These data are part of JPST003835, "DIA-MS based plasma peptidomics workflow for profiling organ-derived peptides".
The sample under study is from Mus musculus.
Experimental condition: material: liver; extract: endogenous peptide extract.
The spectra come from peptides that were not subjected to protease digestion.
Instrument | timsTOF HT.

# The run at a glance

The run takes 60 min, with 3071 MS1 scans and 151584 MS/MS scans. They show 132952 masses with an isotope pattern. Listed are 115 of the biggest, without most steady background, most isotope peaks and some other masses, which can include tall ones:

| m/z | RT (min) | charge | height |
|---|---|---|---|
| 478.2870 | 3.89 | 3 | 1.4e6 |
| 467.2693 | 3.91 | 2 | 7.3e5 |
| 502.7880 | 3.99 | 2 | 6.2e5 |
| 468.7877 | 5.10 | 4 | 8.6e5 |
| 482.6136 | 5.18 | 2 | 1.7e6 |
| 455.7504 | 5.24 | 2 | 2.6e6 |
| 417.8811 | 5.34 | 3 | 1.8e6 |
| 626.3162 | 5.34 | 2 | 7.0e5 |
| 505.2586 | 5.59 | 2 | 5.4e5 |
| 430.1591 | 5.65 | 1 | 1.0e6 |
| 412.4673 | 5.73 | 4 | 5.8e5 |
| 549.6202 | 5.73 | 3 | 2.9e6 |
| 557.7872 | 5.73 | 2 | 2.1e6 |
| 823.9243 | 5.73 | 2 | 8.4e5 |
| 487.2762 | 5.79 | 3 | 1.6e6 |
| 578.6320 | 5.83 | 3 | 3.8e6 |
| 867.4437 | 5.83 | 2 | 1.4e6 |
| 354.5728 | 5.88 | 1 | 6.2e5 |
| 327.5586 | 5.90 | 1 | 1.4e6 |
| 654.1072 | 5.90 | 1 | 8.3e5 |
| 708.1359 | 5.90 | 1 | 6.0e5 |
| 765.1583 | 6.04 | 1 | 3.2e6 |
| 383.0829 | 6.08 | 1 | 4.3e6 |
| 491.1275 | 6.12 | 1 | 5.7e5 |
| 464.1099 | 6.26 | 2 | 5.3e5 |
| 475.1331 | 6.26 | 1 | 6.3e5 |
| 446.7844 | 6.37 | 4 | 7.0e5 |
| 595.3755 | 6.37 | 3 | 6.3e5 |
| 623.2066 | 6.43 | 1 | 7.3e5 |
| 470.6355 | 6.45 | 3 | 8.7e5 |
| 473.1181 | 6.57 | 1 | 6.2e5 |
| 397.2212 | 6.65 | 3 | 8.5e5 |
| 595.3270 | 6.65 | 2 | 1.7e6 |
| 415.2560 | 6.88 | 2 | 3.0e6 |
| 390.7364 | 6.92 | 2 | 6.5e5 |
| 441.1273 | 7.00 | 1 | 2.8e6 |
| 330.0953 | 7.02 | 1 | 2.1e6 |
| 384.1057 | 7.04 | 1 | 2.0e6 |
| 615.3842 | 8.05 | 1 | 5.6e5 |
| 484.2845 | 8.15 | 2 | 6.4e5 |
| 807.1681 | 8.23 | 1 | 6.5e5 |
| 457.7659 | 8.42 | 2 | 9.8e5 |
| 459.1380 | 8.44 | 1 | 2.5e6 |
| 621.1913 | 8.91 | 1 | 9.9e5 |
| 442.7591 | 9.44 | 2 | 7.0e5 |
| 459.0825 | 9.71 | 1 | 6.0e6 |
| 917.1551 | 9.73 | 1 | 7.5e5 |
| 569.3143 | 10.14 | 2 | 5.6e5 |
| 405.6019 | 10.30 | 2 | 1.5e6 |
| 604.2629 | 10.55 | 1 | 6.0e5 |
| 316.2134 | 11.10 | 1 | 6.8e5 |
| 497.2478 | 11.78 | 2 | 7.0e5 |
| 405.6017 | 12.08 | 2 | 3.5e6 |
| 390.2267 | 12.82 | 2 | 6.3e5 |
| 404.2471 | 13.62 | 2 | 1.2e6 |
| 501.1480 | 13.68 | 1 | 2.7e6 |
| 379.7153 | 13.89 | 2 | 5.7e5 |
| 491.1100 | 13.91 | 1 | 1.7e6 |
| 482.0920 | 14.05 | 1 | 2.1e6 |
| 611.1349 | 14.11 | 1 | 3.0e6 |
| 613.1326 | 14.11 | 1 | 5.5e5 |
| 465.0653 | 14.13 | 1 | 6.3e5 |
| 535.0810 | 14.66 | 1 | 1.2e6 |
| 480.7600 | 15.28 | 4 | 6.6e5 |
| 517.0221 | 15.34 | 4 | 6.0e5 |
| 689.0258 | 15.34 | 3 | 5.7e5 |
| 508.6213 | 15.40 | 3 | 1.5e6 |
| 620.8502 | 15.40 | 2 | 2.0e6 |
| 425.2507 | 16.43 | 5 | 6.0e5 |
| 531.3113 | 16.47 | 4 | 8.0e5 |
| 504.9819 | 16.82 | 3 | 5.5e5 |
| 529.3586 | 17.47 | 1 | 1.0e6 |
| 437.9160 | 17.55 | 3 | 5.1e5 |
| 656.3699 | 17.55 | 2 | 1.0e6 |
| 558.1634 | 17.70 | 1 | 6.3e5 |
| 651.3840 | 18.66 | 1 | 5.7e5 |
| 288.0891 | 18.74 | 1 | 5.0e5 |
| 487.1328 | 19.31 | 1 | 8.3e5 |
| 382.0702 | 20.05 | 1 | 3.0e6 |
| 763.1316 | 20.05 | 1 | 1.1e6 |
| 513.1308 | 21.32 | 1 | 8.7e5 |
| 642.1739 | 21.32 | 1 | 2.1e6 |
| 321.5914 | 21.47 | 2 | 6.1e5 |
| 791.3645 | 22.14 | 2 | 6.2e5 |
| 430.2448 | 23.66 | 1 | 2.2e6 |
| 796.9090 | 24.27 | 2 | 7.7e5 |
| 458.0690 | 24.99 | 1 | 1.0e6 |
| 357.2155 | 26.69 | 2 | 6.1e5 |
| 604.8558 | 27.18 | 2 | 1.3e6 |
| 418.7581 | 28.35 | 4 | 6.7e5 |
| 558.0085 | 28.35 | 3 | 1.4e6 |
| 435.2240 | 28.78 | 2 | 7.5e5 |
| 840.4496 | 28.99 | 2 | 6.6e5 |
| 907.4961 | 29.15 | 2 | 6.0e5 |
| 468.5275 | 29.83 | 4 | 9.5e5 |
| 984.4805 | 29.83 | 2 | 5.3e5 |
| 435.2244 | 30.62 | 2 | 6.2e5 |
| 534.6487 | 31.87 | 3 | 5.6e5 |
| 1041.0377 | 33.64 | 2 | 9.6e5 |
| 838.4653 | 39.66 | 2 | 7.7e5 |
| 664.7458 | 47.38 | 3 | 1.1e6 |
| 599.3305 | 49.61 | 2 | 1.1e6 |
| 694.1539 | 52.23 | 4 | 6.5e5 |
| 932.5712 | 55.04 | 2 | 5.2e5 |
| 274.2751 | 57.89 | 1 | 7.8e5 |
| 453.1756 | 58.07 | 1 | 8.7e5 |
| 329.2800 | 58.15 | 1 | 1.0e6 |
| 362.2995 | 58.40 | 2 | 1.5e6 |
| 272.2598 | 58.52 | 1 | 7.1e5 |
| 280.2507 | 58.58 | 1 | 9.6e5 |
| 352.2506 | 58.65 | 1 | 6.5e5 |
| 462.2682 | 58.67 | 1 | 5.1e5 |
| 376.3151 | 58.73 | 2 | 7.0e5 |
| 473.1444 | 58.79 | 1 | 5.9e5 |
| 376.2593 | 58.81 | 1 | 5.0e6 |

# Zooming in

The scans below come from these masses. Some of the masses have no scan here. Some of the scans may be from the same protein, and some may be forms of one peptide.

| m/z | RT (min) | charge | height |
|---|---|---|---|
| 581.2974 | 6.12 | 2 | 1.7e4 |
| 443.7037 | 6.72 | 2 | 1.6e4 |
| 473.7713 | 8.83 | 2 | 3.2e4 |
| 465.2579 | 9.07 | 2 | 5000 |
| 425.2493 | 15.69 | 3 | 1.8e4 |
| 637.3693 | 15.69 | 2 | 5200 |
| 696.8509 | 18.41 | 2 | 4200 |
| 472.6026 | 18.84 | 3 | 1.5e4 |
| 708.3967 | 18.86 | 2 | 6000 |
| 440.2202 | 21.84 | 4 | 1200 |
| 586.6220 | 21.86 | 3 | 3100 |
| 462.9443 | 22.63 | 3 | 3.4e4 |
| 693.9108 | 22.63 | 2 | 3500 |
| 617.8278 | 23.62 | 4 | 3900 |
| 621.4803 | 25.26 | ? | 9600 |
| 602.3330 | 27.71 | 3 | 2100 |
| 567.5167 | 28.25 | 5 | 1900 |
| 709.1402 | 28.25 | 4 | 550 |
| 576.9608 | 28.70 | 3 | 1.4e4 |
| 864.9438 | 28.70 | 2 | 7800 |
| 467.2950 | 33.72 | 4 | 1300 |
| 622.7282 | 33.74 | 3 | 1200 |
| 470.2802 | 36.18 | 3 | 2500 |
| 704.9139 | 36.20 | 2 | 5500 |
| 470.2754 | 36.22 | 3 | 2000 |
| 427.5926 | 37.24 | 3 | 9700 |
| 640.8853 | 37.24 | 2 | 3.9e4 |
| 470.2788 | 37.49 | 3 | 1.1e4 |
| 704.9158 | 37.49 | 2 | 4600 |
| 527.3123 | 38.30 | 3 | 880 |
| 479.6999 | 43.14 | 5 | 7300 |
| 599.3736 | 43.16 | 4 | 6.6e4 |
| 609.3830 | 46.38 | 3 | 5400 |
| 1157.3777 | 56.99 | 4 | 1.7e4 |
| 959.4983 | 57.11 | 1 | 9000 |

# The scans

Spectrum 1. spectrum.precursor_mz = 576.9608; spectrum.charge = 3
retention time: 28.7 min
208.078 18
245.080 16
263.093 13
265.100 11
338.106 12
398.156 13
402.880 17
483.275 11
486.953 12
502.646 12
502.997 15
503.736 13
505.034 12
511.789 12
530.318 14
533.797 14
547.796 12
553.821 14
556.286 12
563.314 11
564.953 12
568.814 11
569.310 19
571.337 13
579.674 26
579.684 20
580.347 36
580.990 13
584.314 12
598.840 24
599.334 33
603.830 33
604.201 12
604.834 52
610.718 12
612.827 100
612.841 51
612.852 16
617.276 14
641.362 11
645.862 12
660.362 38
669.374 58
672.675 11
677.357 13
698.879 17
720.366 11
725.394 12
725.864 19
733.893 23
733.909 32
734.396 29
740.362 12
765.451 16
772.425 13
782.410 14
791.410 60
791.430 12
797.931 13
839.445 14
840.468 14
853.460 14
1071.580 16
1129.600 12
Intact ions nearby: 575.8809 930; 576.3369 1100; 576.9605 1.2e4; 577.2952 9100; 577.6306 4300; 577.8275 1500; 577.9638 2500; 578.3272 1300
First choice: SHLTDKGILTSALEDE
Estimated confidence: 90%
Competing matches: none in contention
Matched peaks:
483.275 b_9^2
533.797 b_10^2
612.827 b_12^2
669.374 b_13^2
733.893 b_14^2
791.410 b_15^2
245.080 y_2-H2O
603.830 b_12-H2O^2
660.362 b_13-H2O^2
782.410 b_15-H2O^2
734.396 b_14^2 isotope

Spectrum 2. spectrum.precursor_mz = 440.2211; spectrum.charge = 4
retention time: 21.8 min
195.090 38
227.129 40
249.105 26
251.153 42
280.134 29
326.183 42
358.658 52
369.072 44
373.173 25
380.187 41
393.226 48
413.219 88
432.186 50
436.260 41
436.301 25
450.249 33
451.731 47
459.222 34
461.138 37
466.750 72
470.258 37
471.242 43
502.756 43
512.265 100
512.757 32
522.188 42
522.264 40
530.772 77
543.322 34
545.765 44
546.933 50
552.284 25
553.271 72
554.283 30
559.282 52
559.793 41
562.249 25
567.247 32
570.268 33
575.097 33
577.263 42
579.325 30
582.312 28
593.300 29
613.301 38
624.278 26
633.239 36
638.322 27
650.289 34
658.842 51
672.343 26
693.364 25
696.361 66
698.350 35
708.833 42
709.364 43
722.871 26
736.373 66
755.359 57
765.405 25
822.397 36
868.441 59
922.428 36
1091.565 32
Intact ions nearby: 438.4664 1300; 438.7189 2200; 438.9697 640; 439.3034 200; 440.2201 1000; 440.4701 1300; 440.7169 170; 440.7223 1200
First choice: TGHEDKVVHGWWGIH
Estimated confidence: 90%
Competing matches: none in contention
Matched peaks:
326.183 y_3
512.265 y_4
698.350 y_5
755.359 y_6
530.772 b_10^2
251.153 y_2-H2O
658.842 y_11-NH3^2
722.871 y_12-H2O^2
522.188 b_5-H2O
650.289 b_6-H2O

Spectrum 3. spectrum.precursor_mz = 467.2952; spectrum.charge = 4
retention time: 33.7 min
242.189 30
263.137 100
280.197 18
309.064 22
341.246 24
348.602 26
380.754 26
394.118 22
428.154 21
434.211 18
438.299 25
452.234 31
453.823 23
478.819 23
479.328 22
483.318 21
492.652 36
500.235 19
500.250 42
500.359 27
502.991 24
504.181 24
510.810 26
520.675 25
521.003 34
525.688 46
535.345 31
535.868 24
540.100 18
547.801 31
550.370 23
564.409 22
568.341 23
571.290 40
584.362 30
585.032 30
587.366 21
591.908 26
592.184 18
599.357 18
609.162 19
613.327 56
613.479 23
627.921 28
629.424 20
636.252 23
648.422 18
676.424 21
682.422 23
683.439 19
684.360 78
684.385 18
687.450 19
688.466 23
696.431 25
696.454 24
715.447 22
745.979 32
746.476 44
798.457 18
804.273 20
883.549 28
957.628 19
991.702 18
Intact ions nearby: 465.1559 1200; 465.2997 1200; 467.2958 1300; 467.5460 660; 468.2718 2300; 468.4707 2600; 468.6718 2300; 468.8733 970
First choice: LDRDIALLKLKKPVPF
Estimated confidence: 99%
Competing matches: none in contention
Matched peaks:
263.137 y_2
587.366 y_5
715.447 y_6
478.819 y_8^2
591.908 y_10^2
585.032 y_15^3
500.250 b_4
613.327 b_5
684.360 b_6
535.345 b_14^3
510.810 b_9-H2O^2

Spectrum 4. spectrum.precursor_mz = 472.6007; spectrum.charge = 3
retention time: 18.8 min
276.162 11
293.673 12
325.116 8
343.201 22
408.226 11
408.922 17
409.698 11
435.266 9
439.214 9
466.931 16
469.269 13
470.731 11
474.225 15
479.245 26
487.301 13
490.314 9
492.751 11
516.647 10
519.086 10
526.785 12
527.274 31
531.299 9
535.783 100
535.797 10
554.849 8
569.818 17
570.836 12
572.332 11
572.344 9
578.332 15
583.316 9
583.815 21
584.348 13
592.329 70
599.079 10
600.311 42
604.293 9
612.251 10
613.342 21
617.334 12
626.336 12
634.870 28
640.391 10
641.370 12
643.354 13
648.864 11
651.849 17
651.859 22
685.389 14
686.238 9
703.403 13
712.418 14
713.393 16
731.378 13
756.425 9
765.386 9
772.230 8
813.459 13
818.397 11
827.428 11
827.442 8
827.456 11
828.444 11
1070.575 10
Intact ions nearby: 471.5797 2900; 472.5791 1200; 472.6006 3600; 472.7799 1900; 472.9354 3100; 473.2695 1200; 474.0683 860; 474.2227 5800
First choice: ISRENLNKDLLT
Estimated confidence: 99%
Competing matches: none in contention
Matched peaks:
703.403 y_6
651.849 y_11^2
600.311 b_5
713.393 b_6
827.442 b_7
1070.575 b_9
535.783 b_9^2
592.329 b_10^2
648.864 b_11^2
572.332 y_5-NH3
685.389 y_6-H2O
343.201 y_6-H2O^2
643.354 y_11-NH3^2
469.269 b_8-H2O^2
526.785 b_9-H2O^2
527.274 b_9-NH3^2
583.316 b_10-H2O^2
583.815 b_10-NH3^2
466.931 p-NH3^3

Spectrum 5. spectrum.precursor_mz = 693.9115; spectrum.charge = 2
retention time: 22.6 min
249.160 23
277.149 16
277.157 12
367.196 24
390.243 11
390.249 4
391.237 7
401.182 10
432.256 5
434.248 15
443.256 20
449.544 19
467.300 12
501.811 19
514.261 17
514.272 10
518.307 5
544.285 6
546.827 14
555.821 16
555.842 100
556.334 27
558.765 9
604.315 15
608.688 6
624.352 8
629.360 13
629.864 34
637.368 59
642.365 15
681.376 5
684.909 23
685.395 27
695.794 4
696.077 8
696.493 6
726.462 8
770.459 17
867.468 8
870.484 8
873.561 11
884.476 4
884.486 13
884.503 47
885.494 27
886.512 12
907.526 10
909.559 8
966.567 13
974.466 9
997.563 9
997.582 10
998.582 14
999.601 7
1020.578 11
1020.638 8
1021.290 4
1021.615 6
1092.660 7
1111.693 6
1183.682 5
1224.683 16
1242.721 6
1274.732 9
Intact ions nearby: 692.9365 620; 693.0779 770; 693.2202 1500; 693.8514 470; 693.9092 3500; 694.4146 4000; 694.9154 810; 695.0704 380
First choice: IYLLNKKFYGK
Estimated confidence: 99%
Competing matches: none in contention
Matched peaks:
367.196 y_3
514.261 y_4
642.365 y_5
770.459 y_6
884.503 y_7
997.582 y_8
555.842 y_9^2
637.368 y_10^2
277.157 b_2
390.243 b_3
873.561 b_7
1020.638 b_8
1183.682 b_9
867.468 y_7-NH3
434.248 y_7-NH3^2
501.811 b_8-H2O^2
249.160 a_2
684.909 p-H2O^2
685.395 p-NH3^2

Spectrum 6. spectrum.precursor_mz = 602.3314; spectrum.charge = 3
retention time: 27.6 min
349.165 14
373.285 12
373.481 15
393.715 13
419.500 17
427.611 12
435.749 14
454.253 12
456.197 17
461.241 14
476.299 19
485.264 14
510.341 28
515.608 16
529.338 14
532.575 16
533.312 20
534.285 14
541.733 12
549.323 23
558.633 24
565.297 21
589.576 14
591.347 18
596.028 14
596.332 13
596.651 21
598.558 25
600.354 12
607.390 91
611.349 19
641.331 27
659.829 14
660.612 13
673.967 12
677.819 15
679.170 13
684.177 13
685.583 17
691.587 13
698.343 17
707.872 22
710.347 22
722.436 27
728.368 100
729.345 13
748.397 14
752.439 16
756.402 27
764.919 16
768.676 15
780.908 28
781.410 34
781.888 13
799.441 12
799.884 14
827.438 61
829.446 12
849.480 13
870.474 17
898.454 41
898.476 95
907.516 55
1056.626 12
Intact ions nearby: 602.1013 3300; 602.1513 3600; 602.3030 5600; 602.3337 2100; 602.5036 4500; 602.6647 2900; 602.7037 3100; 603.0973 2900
First choice: GIQRADSVAWNPHKLL
Estimated confidence: 99%
Competing matches: none in contention
Matched peaks:
373.285 y_3
510.341 y_4
607.390 y_5
907.516 y_7
454.253 y_7^2
641.331 b_6
728.368 b_7
827.438 b_8
898.476 b_9
780.908 b_14^2
710.347 b_7-H2O
799.441 a_8
870.474 a_9
596.332 p-H2O^3
596.651 p-NH3^3
349.165 int(NPH)
476.299 int(PHKL)
781.410 b_14^2 isotope

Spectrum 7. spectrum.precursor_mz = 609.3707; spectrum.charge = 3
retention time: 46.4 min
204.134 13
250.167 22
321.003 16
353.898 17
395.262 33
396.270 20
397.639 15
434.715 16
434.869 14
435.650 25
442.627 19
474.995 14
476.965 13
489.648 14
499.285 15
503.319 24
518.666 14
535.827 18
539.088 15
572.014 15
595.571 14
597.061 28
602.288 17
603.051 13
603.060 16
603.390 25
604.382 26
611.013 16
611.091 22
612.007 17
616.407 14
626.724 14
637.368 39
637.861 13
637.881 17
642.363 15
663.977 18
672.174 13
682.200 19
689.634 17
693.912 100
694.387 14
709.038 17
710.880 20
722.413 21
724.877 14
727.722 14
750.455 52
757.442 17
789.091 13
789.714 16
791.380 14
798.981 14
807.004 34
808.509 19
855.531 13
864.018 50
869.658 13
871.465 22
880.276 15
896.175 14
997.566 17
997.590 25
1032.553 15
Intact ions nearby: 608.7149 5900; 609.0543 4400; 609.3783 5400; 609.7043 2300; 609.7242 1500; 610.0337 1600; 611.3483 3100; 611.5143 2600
Compared with scan 5, the neutral mass is about 439.28 Da heavier. The peaks in common include scan 5's y_5, y_8 and y_10^2.
First choice: VNLLIYLLNKKFYGK
Estimated confidence: 99%
Competing matches: none in contention
Matched peaks:
204.134 y_2
642.363 y_5
997.590 y_8
637.368 y_10^2
693.912 y_11^2
750.455 y_12^2
807.004 y_13^2
864.018 y_14^2

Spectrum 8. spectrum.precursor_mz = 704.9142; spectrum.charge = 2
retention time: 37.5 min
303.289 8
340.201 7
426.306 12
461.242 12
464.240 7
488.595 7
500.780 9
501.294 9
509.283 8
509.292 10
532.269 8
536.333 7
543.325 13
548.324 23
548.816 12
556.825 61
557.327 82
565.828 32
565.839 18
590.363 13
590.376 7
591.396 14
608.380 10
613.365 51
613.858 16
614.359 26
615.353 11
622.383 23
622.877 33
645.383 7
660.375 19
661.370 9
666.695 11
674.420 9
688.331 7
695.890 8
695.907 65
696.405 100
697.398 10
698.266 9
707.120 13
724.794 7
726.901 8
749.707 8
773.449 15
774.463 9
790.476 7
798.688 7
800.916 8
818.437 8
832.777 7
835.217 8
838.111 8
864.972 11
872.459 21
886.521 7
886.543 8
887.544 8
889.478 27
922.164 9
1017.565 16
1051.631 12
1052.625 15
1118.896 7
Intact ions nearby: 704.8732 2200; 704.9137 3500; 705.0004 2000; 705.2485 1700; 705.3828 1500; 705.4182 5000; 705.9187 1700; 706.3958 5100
First choice: QTKPSYLAKLIF
Estimated confidence: 99%
Competing matches: none in contention
Matched peaks:
591.396 y_5
1051.631 y_9
590.363 y_10^2
818.437 b_7
889.478 b_8
1017.565 b_9
509.292 b_9^2
565.828 b_10^2
622.383 b_11^2
340.201 b_3-H2O
688.331 b_6-NH3
872.459 b_8-NH3
500.780 b_9-NH3^2
556.825 b_10-H2O^2
557.327 b_10-NH3^2
613.365 b_11-H2O^2
613.858 b_11-NH3^2
695.907 p-H2O^2
696.405 p-NH3^2
426.306 int(LAKL)
461.242 int(PSYL)
660.375 int(PSYLAK)
1052.625 y_9 isotope

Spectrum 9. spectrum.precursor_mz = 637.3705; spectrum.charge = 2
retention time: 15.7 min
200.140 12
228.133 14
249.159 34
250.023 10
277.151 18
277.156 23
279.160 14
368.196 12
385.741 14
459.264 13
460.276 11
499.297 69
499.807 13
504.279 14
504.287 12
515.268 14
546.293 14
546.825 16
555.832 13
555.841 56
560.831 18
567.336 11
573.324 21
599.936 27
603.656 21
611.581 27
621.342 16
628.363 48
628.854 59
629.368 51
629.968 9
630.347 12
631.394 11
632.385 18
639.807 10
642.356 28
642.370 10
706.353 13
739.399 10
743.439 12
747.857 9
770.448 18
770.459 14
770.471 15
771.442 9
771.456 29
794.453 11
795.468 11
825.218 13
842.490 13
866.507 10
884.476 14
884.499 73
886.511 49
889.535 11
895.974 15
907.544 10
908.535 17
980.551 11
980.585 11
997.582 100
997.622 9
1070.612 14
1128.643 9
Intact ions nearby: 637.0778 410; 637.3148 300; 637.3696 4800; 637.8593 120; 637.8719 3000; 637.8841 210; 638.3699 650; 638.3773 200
Relative to scan 5, the neutral mass is about 113.08 Da lighter. The peaks in common include that scan's y_5, y_6, y_7, y_8 and y_9^2. Shifted by that mass: scan 5's b_3 to 277.156 (b_2 here), b_8 to 907.544 (b_7 here), b_9 to 1070.612 (b_8 here).
First choice: YLLNKKFYGK
Estimated confidence: 99%
Competing matches: none in contention
Matched peaks:
642.356 y_5
770.459 y_6
884.499 y_7
997.582 y_8
499.297 y_8^2
555.841 y_9^2
277.156 b_2
504.279 b_4
632.385 b_5
907.544 b_7
1070.612 b_8
980.551 y_8-NH3
743.439 b_6-NH3
889.535 b_7-H2O
249.159 a_2
628.363 p-H2O^2
628.854 p-NH3^2
200.140 int(LN-CO)
228.133 int(LN)

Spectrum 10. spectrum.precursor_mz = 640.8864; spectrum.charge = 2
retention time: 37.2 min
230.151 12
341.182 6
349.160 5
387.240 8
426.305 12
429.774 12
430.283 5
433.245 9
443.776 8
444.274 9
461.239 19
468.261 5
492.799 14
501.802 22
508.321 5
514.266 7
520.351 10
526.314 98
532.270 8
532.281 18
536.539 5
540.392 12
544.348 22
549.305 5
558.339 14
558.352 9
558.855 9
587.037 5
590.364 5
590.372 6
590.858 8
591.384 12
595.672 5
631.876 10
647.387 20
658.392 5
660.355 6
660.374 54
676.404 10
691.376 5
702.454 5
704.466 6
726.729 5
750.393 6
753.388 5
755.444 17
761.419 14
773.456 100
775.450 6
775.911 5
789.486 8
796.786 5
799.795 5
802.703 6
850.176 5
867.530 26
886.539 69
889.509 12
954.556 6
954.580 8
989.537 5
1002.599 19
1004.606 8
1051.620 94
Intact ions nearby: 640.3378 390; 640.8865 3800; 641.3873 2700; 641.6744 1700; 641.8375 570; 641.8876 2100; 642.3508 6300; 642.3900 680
Against scan 8, this peptide measures about 128.06 Da lighter. The peaks in common include scan 8's y_5, y_9 and y_10^2. Moved by the same mass, divided by the ion's charge: scan 8's b_8 to 761.419 (b_7 here), b_9 to 889.509 (b_8 here), b_10^2 to 501.802 (b_9^2 here).
First choice: TKPSYLAKLIF
Estimated confidence: 99%
Competing matches: none in contention
Matched peaks:
520.351 y_4
591.384 y_5
704.466 y_6
867.530 y_7
954.556 y_8
1051.620 y_9
526.314 y_9^2
590.364 y_10^2
230.151 b_2
761.419 b_7
889.509 b_8
1002.599 b_9
501.802 b_9^2
558.339 b_10^2
492.799 b_9-H2O^2
631.876 p-H2O^2
426.305 int(LAKL)
461.239 int(PSYL)
660.374 int(PSYLAK)

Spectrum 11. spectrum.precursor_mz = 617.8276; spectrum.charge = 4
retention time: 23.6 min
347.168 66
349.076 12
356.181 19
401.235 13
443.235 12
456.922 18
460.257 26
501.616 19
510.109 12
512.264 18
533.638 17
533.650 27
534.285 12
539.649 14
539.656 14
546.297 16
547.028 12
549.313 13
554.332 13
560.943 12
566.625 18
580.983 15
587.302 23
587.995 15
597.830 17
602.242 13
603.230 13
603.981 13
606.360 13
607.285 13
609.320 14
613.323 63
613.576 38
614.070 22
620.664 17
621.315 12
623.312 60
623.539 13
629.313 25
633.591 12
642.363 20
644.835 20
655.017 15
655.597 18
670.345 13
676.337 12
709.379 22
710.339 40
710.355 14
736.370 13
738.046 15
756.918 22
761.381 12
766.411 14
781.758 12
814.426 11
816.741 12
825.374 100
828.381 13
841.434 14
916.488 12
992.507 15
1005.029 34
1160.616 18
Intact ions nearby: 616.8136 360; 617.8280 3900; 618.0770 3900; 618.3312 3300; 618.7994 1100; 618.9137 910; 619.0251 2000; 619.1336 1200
First choice: EKKSLKDTTEKELLDSYIDGR
Estimated confidence: 90%
Competing matches: none in contention
Matched peaks:
347.168 y_3
460.257 y_4
623.312 y_5
710.339 y_6
825.374 y_7
1160.616 b_10
709.379 b_12^2
1005.029 b_17^2
670.345 b_17^3
710.355 y_12-H2O^2
761.381 y_13-NH3^2
756.918 b_13-H2O^2
613.323 p-H2O^4
613.576 p-NH3^4

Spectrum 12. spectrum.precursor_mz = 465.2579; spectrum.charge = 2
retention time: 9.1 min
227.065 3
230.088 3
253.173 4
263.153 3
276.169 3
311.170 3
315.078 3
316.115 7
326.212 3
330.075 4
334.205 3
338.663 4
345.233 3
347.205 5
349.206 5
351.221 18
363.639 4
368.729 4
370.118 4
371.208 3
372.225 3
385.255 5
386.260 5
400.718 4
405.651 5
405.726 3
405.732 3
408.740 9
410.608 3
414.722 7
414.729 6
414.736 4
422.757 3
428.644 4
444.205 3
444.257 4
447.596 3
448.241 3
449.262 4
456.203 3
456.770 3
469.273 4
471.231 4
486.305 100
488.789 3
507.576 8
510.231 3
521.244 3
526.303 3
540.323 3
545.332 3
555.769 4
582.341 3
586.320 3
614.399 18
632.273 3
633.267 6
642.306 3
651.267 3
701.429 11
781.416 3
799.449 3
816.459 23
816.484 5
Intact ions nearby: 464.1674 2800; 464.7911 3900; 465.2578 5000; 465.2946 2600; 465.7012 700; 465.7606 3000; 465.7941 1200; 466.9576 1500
First choice: (ac)-ADSKPLRT
Estimated confidence: 99%
Competing matches: none in contention
Matched peaks:
276.169 y_2
486.305 y_4
614.399 y_5
701.429 y_6
351.221 y_6^2
816.459 y_7
408.740 y_7^2
316.115 b_3
444.205 b_4
405.726 b_7^2
372.225 y_3-NH3
469.273 y_4-NH3

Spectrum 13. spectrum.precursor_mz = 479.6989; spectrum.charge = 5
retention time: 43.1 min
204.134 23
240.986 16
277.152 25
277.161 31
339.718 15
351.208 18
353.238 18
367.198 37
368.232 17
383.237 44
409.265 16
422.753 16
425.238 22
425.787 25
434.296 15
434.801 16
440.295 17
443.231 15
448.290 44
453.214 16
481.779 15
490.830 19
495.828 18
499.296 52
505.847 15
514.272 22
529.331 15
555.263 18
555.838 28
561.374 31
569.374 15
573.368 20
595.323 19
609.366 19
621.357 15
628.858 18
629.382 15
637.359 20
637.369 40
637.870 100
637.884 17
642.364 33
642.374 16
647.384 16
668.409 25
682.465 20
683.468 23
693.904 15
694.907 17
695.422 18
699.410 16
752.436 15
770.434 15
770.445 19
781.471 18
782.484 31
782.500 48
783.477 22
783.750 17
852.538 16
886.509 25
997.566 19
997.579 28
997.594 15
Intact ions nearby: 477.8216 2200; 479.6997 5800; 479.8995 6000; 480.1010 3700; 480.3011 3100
Against scan 7, this peptide measures about 568.37 Da heavier. The peaks in common include scan 7's y_2, y_5, y_8, y_10^2 and y_11^2.
First choice: KVKVNVNLLIYLLNKKFYGK
Estimated confidence: 99%
Competing matches: none in contention
Matched peaks:
204.134 y_2
367.198 y_3
514.272 y_4
642.364 y_5
770.445 y_6
997.579 y_8
499.296 y_8^2
555.838 y_9^2
637.369 y_10^2
693.904 y_11^2
609.366 y_15^3
647.384 y_16^3
569.374 b_5
782.484 b_7
448.290 b_8^2
561.374 b_10^2
628.858 y_10-NH3^2
383.237 b_7-NH3^2
495.828 b_9-H2O^2

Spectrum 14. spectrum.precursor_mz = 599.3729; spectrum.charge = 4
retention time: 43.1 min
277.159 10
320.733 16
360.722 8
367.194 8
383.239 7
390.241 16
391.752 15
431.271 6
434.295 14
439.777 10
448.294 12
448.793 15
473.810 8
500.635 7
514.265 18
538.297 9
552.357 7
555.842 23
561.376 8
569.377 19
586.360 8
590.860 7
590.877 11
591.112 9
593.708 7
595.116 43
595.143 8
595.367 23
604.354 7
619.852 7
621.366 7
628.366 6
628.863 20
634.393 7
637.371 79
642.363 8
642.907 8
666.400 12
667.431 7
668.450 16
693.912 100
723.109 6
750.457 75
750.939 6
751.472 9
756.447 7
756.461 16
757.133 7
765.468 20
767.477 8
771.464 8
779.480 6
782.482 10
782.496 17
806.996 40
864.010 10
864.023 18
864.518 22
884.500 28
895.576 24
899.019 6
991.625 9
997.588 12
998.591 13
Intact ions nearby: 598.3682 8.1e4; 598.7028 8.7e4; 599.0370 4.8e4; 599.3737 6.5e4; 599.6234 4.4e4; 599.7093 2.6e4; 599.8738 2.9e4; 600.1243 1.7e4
The same neutral mass as scan 13, at another charge and at about the same time. Shared peaks include that scan's b_10^2, y_3, y_4, y_5, y_8, y_9^2, y_10^2 and y_11^2.
First choice: KVKVNVNLLIYLLNKKFYGK
Estimated confidence: 99%
Competing matches: none in contention
Matched peaks:
367.194 y_3
514.265 y_4
642.363 y_5
884.500 y_7
997.588 y_8
555.842 y_9^2
637.371 y_10^2
693.912 y_11^2
750.457 y_12^2
500.635 y_12^3
806.996 y_13^2
864.010 y_14^2
723.109 y_18^3
569.377 b_5
668.450 b_6
782.482 b_7
391.752 b_7^2
895.576 b_8
448.294 b_8^2
561.376 b_10^2
642.907 b_11^2
628.863 y_10-NH3^2
552.357 b_5-NH3
765.468 b_7-NH3
383.239 b_7-NH3^2
439.777 b_8-NH3^2
991.625 b_9-NH3
634.393 b_11-NH3^2
595.116 p-NH3^4
390.241 int(LIY)
595.367 p-NH3^4 isotope
998.591 y_8 isotope

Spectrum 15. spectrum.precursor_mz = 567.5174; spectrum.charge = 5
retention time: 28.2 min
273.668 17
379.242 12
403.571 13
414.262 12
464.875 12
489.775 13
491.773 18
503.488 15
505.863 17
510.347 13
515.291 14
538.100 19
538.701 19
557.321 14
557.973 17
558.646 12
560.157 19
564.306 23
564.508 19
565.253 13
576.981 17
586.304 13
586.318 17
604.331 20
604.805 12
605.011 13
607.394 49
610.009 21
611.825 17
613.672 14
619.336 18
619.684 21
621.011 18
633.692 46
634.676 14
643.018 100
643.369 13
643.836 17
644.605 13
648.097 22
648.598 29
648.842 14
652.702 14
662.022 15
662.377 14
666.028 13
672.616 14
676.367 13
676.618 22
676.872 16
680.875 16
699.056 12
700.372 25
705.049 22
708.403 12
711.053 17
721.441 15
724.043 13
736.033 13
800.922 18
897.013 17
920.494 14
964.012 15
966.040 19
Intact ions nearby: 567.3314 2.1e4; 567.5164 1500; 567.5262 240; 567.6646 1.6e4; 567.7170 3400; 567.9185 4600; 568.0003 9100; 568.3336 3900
First choice: RTHRHLLDGIQRADSVAWNPHKLL
Estimated confidence: 90%
Competing matches: none in contention
Matched peaks:
510.347 y_4
607.394 y_5
721.441 y_6
489.775 y_8^2
515.291 b_8^2
586.318 b_15^3
619.336 b_16^3
964.012 b_17^2
643.018 b_17^3
705.049 b_18^3

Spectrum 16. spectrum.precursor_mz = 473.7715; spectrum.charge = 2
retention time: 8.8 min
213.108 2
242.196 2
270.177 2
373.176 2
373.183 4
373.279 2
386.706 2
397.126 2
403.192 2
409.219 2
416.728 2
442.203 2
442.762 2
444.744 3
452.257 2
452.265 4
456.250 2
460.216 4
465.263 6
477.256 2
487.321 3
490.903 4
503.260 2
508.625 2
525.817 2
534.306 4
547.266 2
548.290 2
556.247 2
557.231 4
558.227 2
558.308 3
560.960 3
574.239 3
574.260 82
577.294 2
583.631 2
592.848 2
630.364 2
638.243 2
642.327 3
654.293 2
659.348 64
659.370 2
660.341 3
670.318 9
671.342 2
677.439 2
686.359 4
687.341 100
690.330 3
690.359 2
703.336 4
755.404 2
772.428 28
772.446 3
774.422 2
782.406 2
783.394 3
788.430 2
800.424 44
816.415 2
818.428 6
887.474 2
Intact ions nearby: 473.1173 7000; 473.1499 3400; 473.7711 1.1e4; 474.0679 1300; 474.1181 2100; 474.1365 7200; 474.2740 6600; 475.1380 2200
First choice: RDTSNLLK
Estimated confidence: 99%
Competing matches: none in contention
Matched peaks:
373.279 y_3
487.321 y_4
373.183 b_3
460.216 b_4
574.260 b_5
687.341 b_6
800.424 b_7
772.428 y_7-H2O
386.706 y_7-H2O^2
442.203 b_4-H2O
556.247 b_5-H2O
557.231 b_5-NH3
670.318 b_6-NH3
782.406 b_7-H2O
783.394 b_7-NH3
659.348 a_6
465.263 p-NH3^2

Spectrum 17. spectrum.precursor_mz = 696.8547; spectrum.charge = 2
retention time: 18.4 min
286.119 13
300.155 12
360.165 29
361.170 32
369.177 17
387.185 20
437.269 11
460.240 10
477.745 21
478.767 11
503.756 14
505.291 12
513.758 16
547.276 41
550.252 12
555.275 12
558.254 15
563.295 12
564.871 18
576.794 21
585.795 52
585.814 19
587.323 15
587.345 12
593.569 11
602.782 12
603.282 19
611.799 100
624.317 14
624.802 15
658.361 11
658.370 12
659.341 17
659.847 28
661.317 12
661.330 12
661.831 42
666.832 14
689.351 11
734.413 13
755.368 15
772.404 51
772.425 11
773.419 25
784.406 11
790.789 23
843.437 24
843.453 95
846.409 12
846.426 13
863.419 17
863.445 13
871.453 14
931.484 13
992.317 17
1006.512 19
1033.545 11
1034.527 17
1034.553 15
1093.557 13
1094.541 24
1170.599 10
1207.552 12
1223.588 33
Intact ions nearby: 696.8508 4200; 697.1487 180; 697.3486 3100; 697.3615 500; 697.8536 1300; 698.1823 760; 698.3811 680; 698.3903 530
First choice: AVESYANAKVHFG
Estimated confidence: 99%
Competing matches: none in contention
Matched peaks:
360.165 y_3
587.323 y_5
658.370 y_6
772.404 y_7
843.453 y_8
1006.512 y_9
503.756 y_9^2
1093.557 y_10
547.276 y_10^2
611.799 y_11^2
661.330 y_12^2
300.155 b_3
387.185 b_4
550.252 b_5
1033.545 b_10
1170.599 b_11
585.795 b_11^2
659.341 b_12^2
602.782 y_11-H2O^2
369.177 b_4-H2O
603.282 b_6-H2O
576.794 b_11-H2O^2
1034.553 b_10 isotope

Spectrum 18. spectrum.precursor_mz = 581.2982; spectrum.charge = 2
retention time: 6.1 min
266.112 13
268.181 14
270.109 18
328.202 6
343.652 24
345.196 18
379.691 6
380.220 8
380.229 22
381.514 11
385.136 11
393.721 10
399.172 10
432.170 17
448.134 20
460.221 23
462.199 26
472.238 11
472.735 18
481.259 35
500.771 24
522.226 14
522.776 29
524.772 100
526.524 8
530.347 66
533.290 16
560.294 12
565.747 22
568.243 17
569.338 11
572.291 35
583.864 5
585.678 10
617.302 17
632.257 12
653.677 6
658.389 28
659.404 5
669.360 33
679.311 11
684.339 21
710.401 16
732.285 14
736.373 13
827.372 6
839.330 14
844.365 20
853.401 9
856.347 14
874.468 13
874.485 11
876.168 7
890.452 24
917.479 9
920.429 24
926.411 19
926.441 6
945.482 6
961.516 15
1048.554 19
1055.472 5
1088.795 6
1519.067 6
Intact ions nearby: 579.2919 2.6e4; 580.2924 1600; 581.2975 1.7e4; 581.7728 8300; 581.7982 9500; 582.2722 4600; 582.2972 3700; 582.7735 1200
First choice: (ac)-ASSDTQGKRVA
Estimated confidence: 99%
Competing matches: none in contention
Matched peaks:
530.347 y_5
658.389 y_6
380.229 y_7^2
874.468 y_8
961.516 y_9
481.259 y_9^2
1048.554 y_10
524.772 y_10^2
632.257 b_6
328.202 y_3-NH3
472.735 y_9-NH3^2
270.109 b_3-H2O
385.136 b_4-H2O
572.291 p-H2O^2

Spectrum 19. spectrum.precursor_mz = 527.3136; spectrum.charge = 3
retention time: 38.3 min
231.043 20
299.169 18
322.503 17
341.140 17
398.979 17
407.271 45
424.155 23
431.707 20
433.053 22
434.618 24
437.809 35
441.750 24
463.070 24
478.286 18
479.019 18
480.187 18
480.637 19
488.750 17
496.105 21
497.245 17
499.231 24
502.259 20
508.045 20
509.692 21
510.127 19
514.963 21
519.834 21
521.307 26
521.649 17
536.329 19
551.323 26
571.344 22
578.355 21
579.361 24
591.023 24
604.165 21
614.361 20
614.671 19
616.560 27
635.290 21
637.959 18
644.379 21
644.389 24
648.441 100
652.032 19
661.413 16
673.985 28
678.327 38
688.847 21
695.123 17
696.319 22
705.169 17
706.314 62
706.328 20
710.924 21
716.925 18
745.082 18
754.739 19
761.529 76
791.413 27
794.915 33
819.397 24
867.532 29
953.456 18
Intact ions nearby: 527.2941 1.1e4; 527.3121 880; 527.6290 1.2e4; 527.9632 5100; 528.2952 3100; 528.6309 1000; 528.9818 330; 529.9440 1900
First choice: QREEYLLLKLFK
Estimated confidence: 90%
Competing matches: none in contention
Matched peaks:
648.441 y_5
761.529 y_6
437.809 y_7^2
706.314 b_5
819.397 b_6
521.307 p-H2O^3

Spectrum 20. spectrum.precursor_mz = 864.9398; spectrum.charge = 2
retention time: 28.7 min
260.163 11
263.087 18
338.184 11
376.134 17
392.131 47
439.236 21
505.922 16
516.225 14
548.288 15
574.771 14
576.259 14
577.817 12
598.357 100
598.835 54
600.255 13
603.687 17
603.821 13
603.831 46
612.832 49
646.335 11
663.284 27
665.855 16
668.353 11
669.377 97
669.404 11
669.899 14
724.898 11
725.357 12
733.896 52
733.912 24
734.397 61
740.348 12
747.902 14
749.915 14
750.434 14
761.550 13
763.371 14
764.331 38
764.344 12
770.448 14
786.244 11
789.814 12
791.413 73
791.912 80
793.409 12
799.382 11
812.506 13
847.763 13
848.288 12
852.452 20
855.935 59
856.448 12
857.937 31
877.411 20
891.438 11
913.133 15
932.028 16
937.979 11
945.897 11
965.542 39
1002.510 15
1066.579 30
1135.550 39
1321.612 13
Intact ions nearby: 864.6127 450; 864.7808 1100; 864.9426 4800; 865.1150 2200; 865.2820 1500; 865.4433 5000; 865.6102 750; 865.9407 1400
The same neutral mass as scan 1, in a different charge state and at about the same time. Recurring here: scan 1's b_12^2, b_13^2, b_14^2 and b_15^2.
First choice: SHLTDKGILTSALEDE
Estimated confidence: 99%
Competing matches: none in contention
Matched peaks:
263.087 y_2
392.131 y_3
576.259 y_5
663.284 y_6
764.331 y_7
877.411 y_8
338.184 b_3
439.236 b_4
852.452 b_8
965.542 b_9
1066.579 b_10
612.832 b_12^2
669.377 b_13^2
733.896 b_14^2
791.413 b_15^2
603.831 b_12-H2O^2
724.898 b_14-H2O^2
855.935 p-H2O^2
734.397 b_14^2 isotope
791.912 b_15^2 isotope

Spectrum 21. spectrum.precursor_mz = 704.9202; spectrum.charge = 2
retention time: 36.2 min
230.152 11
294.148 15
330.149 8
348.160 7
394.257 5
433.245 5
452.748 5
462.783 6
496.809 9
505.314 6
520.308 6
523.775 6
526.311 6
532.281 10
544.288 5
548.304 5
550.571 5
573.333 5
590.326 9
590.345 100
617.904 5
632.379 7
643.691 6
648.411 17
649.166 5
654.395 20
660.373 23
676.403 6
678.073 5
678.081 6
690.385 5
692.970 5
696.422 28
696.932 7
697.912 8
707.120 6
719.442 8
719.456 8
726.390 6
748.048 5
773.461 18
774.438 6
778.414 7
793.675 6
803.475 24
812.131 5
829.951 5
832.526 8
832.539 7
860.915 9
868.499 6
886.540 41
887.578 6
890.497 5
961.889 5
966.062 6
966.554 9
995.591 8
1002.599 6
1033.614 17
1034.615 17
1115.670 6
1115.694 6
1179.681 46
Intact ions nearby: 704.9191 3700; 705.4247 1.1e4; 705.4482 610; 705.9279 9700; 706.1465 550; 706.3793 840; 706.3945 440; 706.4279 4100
Compared with scan 10, the neutral mass is about 128.07 Da heavier. The peaks in common include that scan's b_2 and b_9. Shifted by that mass: that scan's y_4 to 648.411 (y_5 here), y_5 to 719.442 (y_6 here), y_6 to 832.526 (y_7 here), y_7 to 995.591 (y_8 here), y_9 to 1179.681 (y_10 here).
First choice: TKPSYLAKLIFQ
Estimated confidence: 99%
Competing matches: none in contention
Matched peaks:
294.148 y_2
520.308 y_4
648.411 y_5
719.442 y_6
832.526 y_7
995.591 y_8
1179.681 y_10
590.345 y_10^2
654.395 y_11^2
230.152 b_2
690.385 b_6
1002.599 b_9
1115.694 b_10
532.281 int(PSYLA)
660.373 int(PSYLAK)

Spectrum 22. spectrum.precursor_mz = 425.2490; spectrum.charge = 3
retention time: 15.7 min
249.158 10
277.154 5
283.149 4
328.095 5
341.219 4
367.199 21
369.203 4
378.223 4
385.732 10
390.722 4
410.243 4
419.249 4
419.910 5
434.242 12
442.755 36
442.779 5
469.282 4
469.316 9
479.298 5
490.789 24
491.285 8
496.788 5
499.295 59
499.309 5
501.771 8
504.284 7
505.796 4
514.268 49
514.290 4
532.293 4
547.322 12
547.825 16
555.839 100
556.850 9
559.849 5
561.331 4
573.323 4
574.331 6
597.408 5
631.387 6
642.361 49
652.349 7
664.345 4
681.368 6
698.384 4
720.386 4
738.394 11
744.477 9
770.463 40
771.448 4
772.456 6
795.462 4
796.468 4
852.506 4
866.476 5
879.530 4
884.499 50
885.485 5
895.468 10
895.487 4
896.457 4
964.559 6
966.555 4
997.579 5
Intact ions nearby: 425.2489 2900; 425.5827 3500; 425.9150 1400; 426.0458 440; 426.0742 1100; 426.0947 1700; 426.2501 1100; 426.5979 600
Same neutral mass as scan 9, at another charge and at about the same time. Shared peaks include scan 9's b_2, b_4, y_5, y_6, y_7, y_8, y_8^2 and y_9^2.
First choice: YLLNKKFYGK
Estimated confidence: 99%
Competing matches: none in contention
Matched peaks:
367.199 y_3
514.268 y_4
642.361 y_5
770.463 y_6
385.732 y_6^2
884.499 y_7
442.755 y_7^2
997.579 y_8
499.295 y_8^2
555.839 y_9^2
277.154 b_2
504.284 b_4
434.242 y_7-NH3^2
490.789 y_8-NH3^2
547.322 y_9-NH3^2
249.158 a_2
419.249 p-H2O^3
341.219 int(LLN)
469.316 int(LLNK)

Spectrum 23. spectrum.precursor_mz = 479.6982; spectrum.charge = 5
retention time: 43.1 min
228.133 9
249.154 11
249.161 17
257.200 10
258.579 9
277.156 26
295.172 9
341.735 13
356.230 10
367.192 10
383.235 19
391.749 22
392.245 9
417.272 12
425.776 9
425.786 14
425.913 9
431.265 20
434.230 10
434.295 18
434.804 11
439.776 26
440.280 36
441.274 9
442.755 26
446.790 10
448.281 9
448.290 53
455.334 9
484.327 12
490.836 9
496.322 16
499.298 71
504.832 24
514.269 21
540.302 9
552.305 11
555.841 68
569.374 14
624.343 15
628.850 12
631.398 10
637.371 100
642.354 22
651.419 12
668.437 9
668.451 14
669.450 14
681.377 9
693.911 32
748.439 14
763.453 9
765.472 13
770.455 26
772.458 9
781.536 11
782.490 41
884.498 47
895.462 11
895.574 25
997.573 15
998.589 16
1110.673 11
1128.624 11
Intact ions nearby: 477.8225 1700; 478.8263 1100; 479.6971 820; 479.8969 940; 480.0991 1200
The same precursor as scan 13 and at about the same time. Shared peaks include scan 13's y_4, y_5, y_6, y_8, y_8^2, y_9^2, y_10^2 and y_11^2.
First choice: KVKVNVNLLIYLLNKKFYGK
Estimated confidence: 99%
Competing matches: none in contention
Matched peaks:
367.192 y_3
514.269 y_4
642.354 y_5
770.455 y_6
884.498 y_7
442.755 y_7^2
997.573 y_8
499.298 y_8^2
1110.673 y_9
555.841 y_9^2
637.371 y_10^2
693.911 y_11^2
455.334 b_4
569.374 b_5
668.451 b_6
782.490 b_7
391.749 b_7^2
895.574 b_8
448.290 b_8^2
504.832 b_9^2
628.850 y_10-NH3^2
651.419 b_6-NH3
765.472 b_7-NH3
383.235 b_7-NH3^2
439.776 b_8-NH3^2
496.322 b_9-NH3^2
228.133 int(NL)
249.161 int(IY-CO)
257.200 int(KK)
277.156 int(IY)
356.230 int(LNK)
484.327 int(LNKK)

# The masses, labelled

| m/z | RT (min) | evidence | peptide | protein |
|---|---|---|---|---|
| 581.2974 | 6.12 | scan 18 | (ac)-ASSDTQGKRVA | Kmo |
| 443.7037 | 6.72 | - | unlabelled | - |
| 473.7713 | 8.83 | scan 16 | RDTSNLLK | Csad |
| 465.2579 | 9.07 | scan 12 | (ac)-ADSKPLRT | Csad |
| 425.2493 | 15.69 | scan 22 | YLLNKKFYGK | Iqgap2 |
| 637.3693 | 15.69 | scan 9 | YLLNKKFYGK | Iqgap2 |
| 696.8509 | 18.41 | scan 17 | AVESYANAKVHFG | Kmo |
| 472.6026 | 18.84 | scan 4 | ISRENLNKDLLT | Kmo |
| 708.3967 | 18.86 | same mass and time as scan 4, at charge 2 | ISRENLNKDLLT | Kmo |
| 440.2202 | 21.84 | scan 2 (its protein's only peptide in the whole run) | TGHEDKVVHGWWGIH | Stbd1 (rests on one peptide) |
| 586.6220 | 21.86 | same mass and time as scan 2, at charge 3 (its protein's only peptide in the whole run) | TGHEDKVVHGWWGIH | Stbd1 (rests on one peptide) |
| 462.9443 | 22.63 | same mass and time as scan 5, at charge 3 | IYLLNKKFYGK | Iqgap2 |
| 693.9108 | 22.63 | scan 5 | IYLLNKKFYGK | Iqgap2 |
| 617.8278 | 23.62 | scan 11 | EKKSLKDTTEKELLDSYIDGR | F2 |
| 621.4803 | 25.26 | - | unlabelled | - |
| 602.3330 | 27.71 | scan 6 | GIQRADSVAWNPHKLL | Csad |
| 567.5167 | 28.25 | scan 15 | RTHRHLLDGIQRADSVAWNPHKLL | Csad |
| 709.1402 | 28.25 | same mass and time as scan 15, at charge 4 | RTHRHLLDGIQRADSVAWNPHKLL | Csad |
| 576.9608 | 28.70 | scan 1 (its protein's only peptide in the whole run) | SHLTDKGILTSALEDE | Cds2 (rests on one peptide) |
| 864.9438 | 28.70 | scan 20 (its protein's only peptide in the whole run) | SHLTDKGILTSALEDE | Cds2 (rests on one peptide) |
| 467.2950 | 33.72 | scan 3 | LDRDIALLKLKKPVPF | F2 |
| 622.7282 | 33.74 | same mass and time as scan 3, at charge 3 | LDRDIALLKLKKPVPF | F2 |
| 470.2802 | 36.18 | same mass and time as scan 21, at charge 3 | TKPSYLAKLIFQ | Iqgap2 |
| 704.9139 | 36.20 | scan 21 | TKPSYLAKLIFQ | Iqgap2 |
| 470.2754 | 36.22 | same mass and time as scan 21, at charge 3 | TKPSYLAKLIFQ | Iqgap2 |
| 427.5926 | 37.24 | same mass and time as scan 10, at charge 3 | TKPSYLAKLIF | Iqgap2 |
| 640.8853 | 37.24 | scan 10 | TKPSYLAKLIF | Iqgap2 |
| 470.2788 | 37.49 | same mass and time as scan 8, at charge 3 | QTKPSYLAKLIF | Iqgap2 |
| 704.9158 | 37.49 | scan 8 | QTKPSYLAKLIF | Iqgap2 |
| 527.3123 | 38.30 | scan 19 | QREEYLLLKLFK | Iqgap2 |
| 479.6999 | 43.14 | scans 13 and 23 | KVKVNVNLLIYLLNKKFYGK | Iqgap2 |
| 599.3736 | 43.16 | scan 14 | KVKVNVNLLIYLLNKKFYGK | Iqgap2 |
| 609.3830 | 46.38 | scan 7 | VNLLIYLLNKKFYGK | Iqgap2 |
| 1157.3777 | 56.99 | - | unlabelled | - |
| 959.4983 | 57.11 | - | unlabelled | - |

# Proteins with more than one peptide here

- Scans 3 and 11: 2 peptides of Prothrombin (F2, P19221). These scans cover residues 340-360 and 456-471 of its 618 residues.
- Scans 4, 17 and 18: 3 peptides of Kynurenine 3-monooxygenase (Kmo, Q91WN4). These scans cover residues 2-12 and 109-133 of its 479 residues.
- Scans 5, 7, 8, 9, 10, 13, 14, 19, 21, 22 and 23: 8 peptides of Ras GTPase-activating-like protein IQGAP2 (Iqgap2, Q3UQ44). These scans cover residues 893-905, 929-940 and 1556-1575 of its 1575 residues.
- Scans 6, 12, 15 and 16: 4 peptides of Cysteine sulfinic acid decarboxylase (Csad, Q9DBE0). These scans cover residues 2-9, 284-307 and 319-326 of its 493 residues.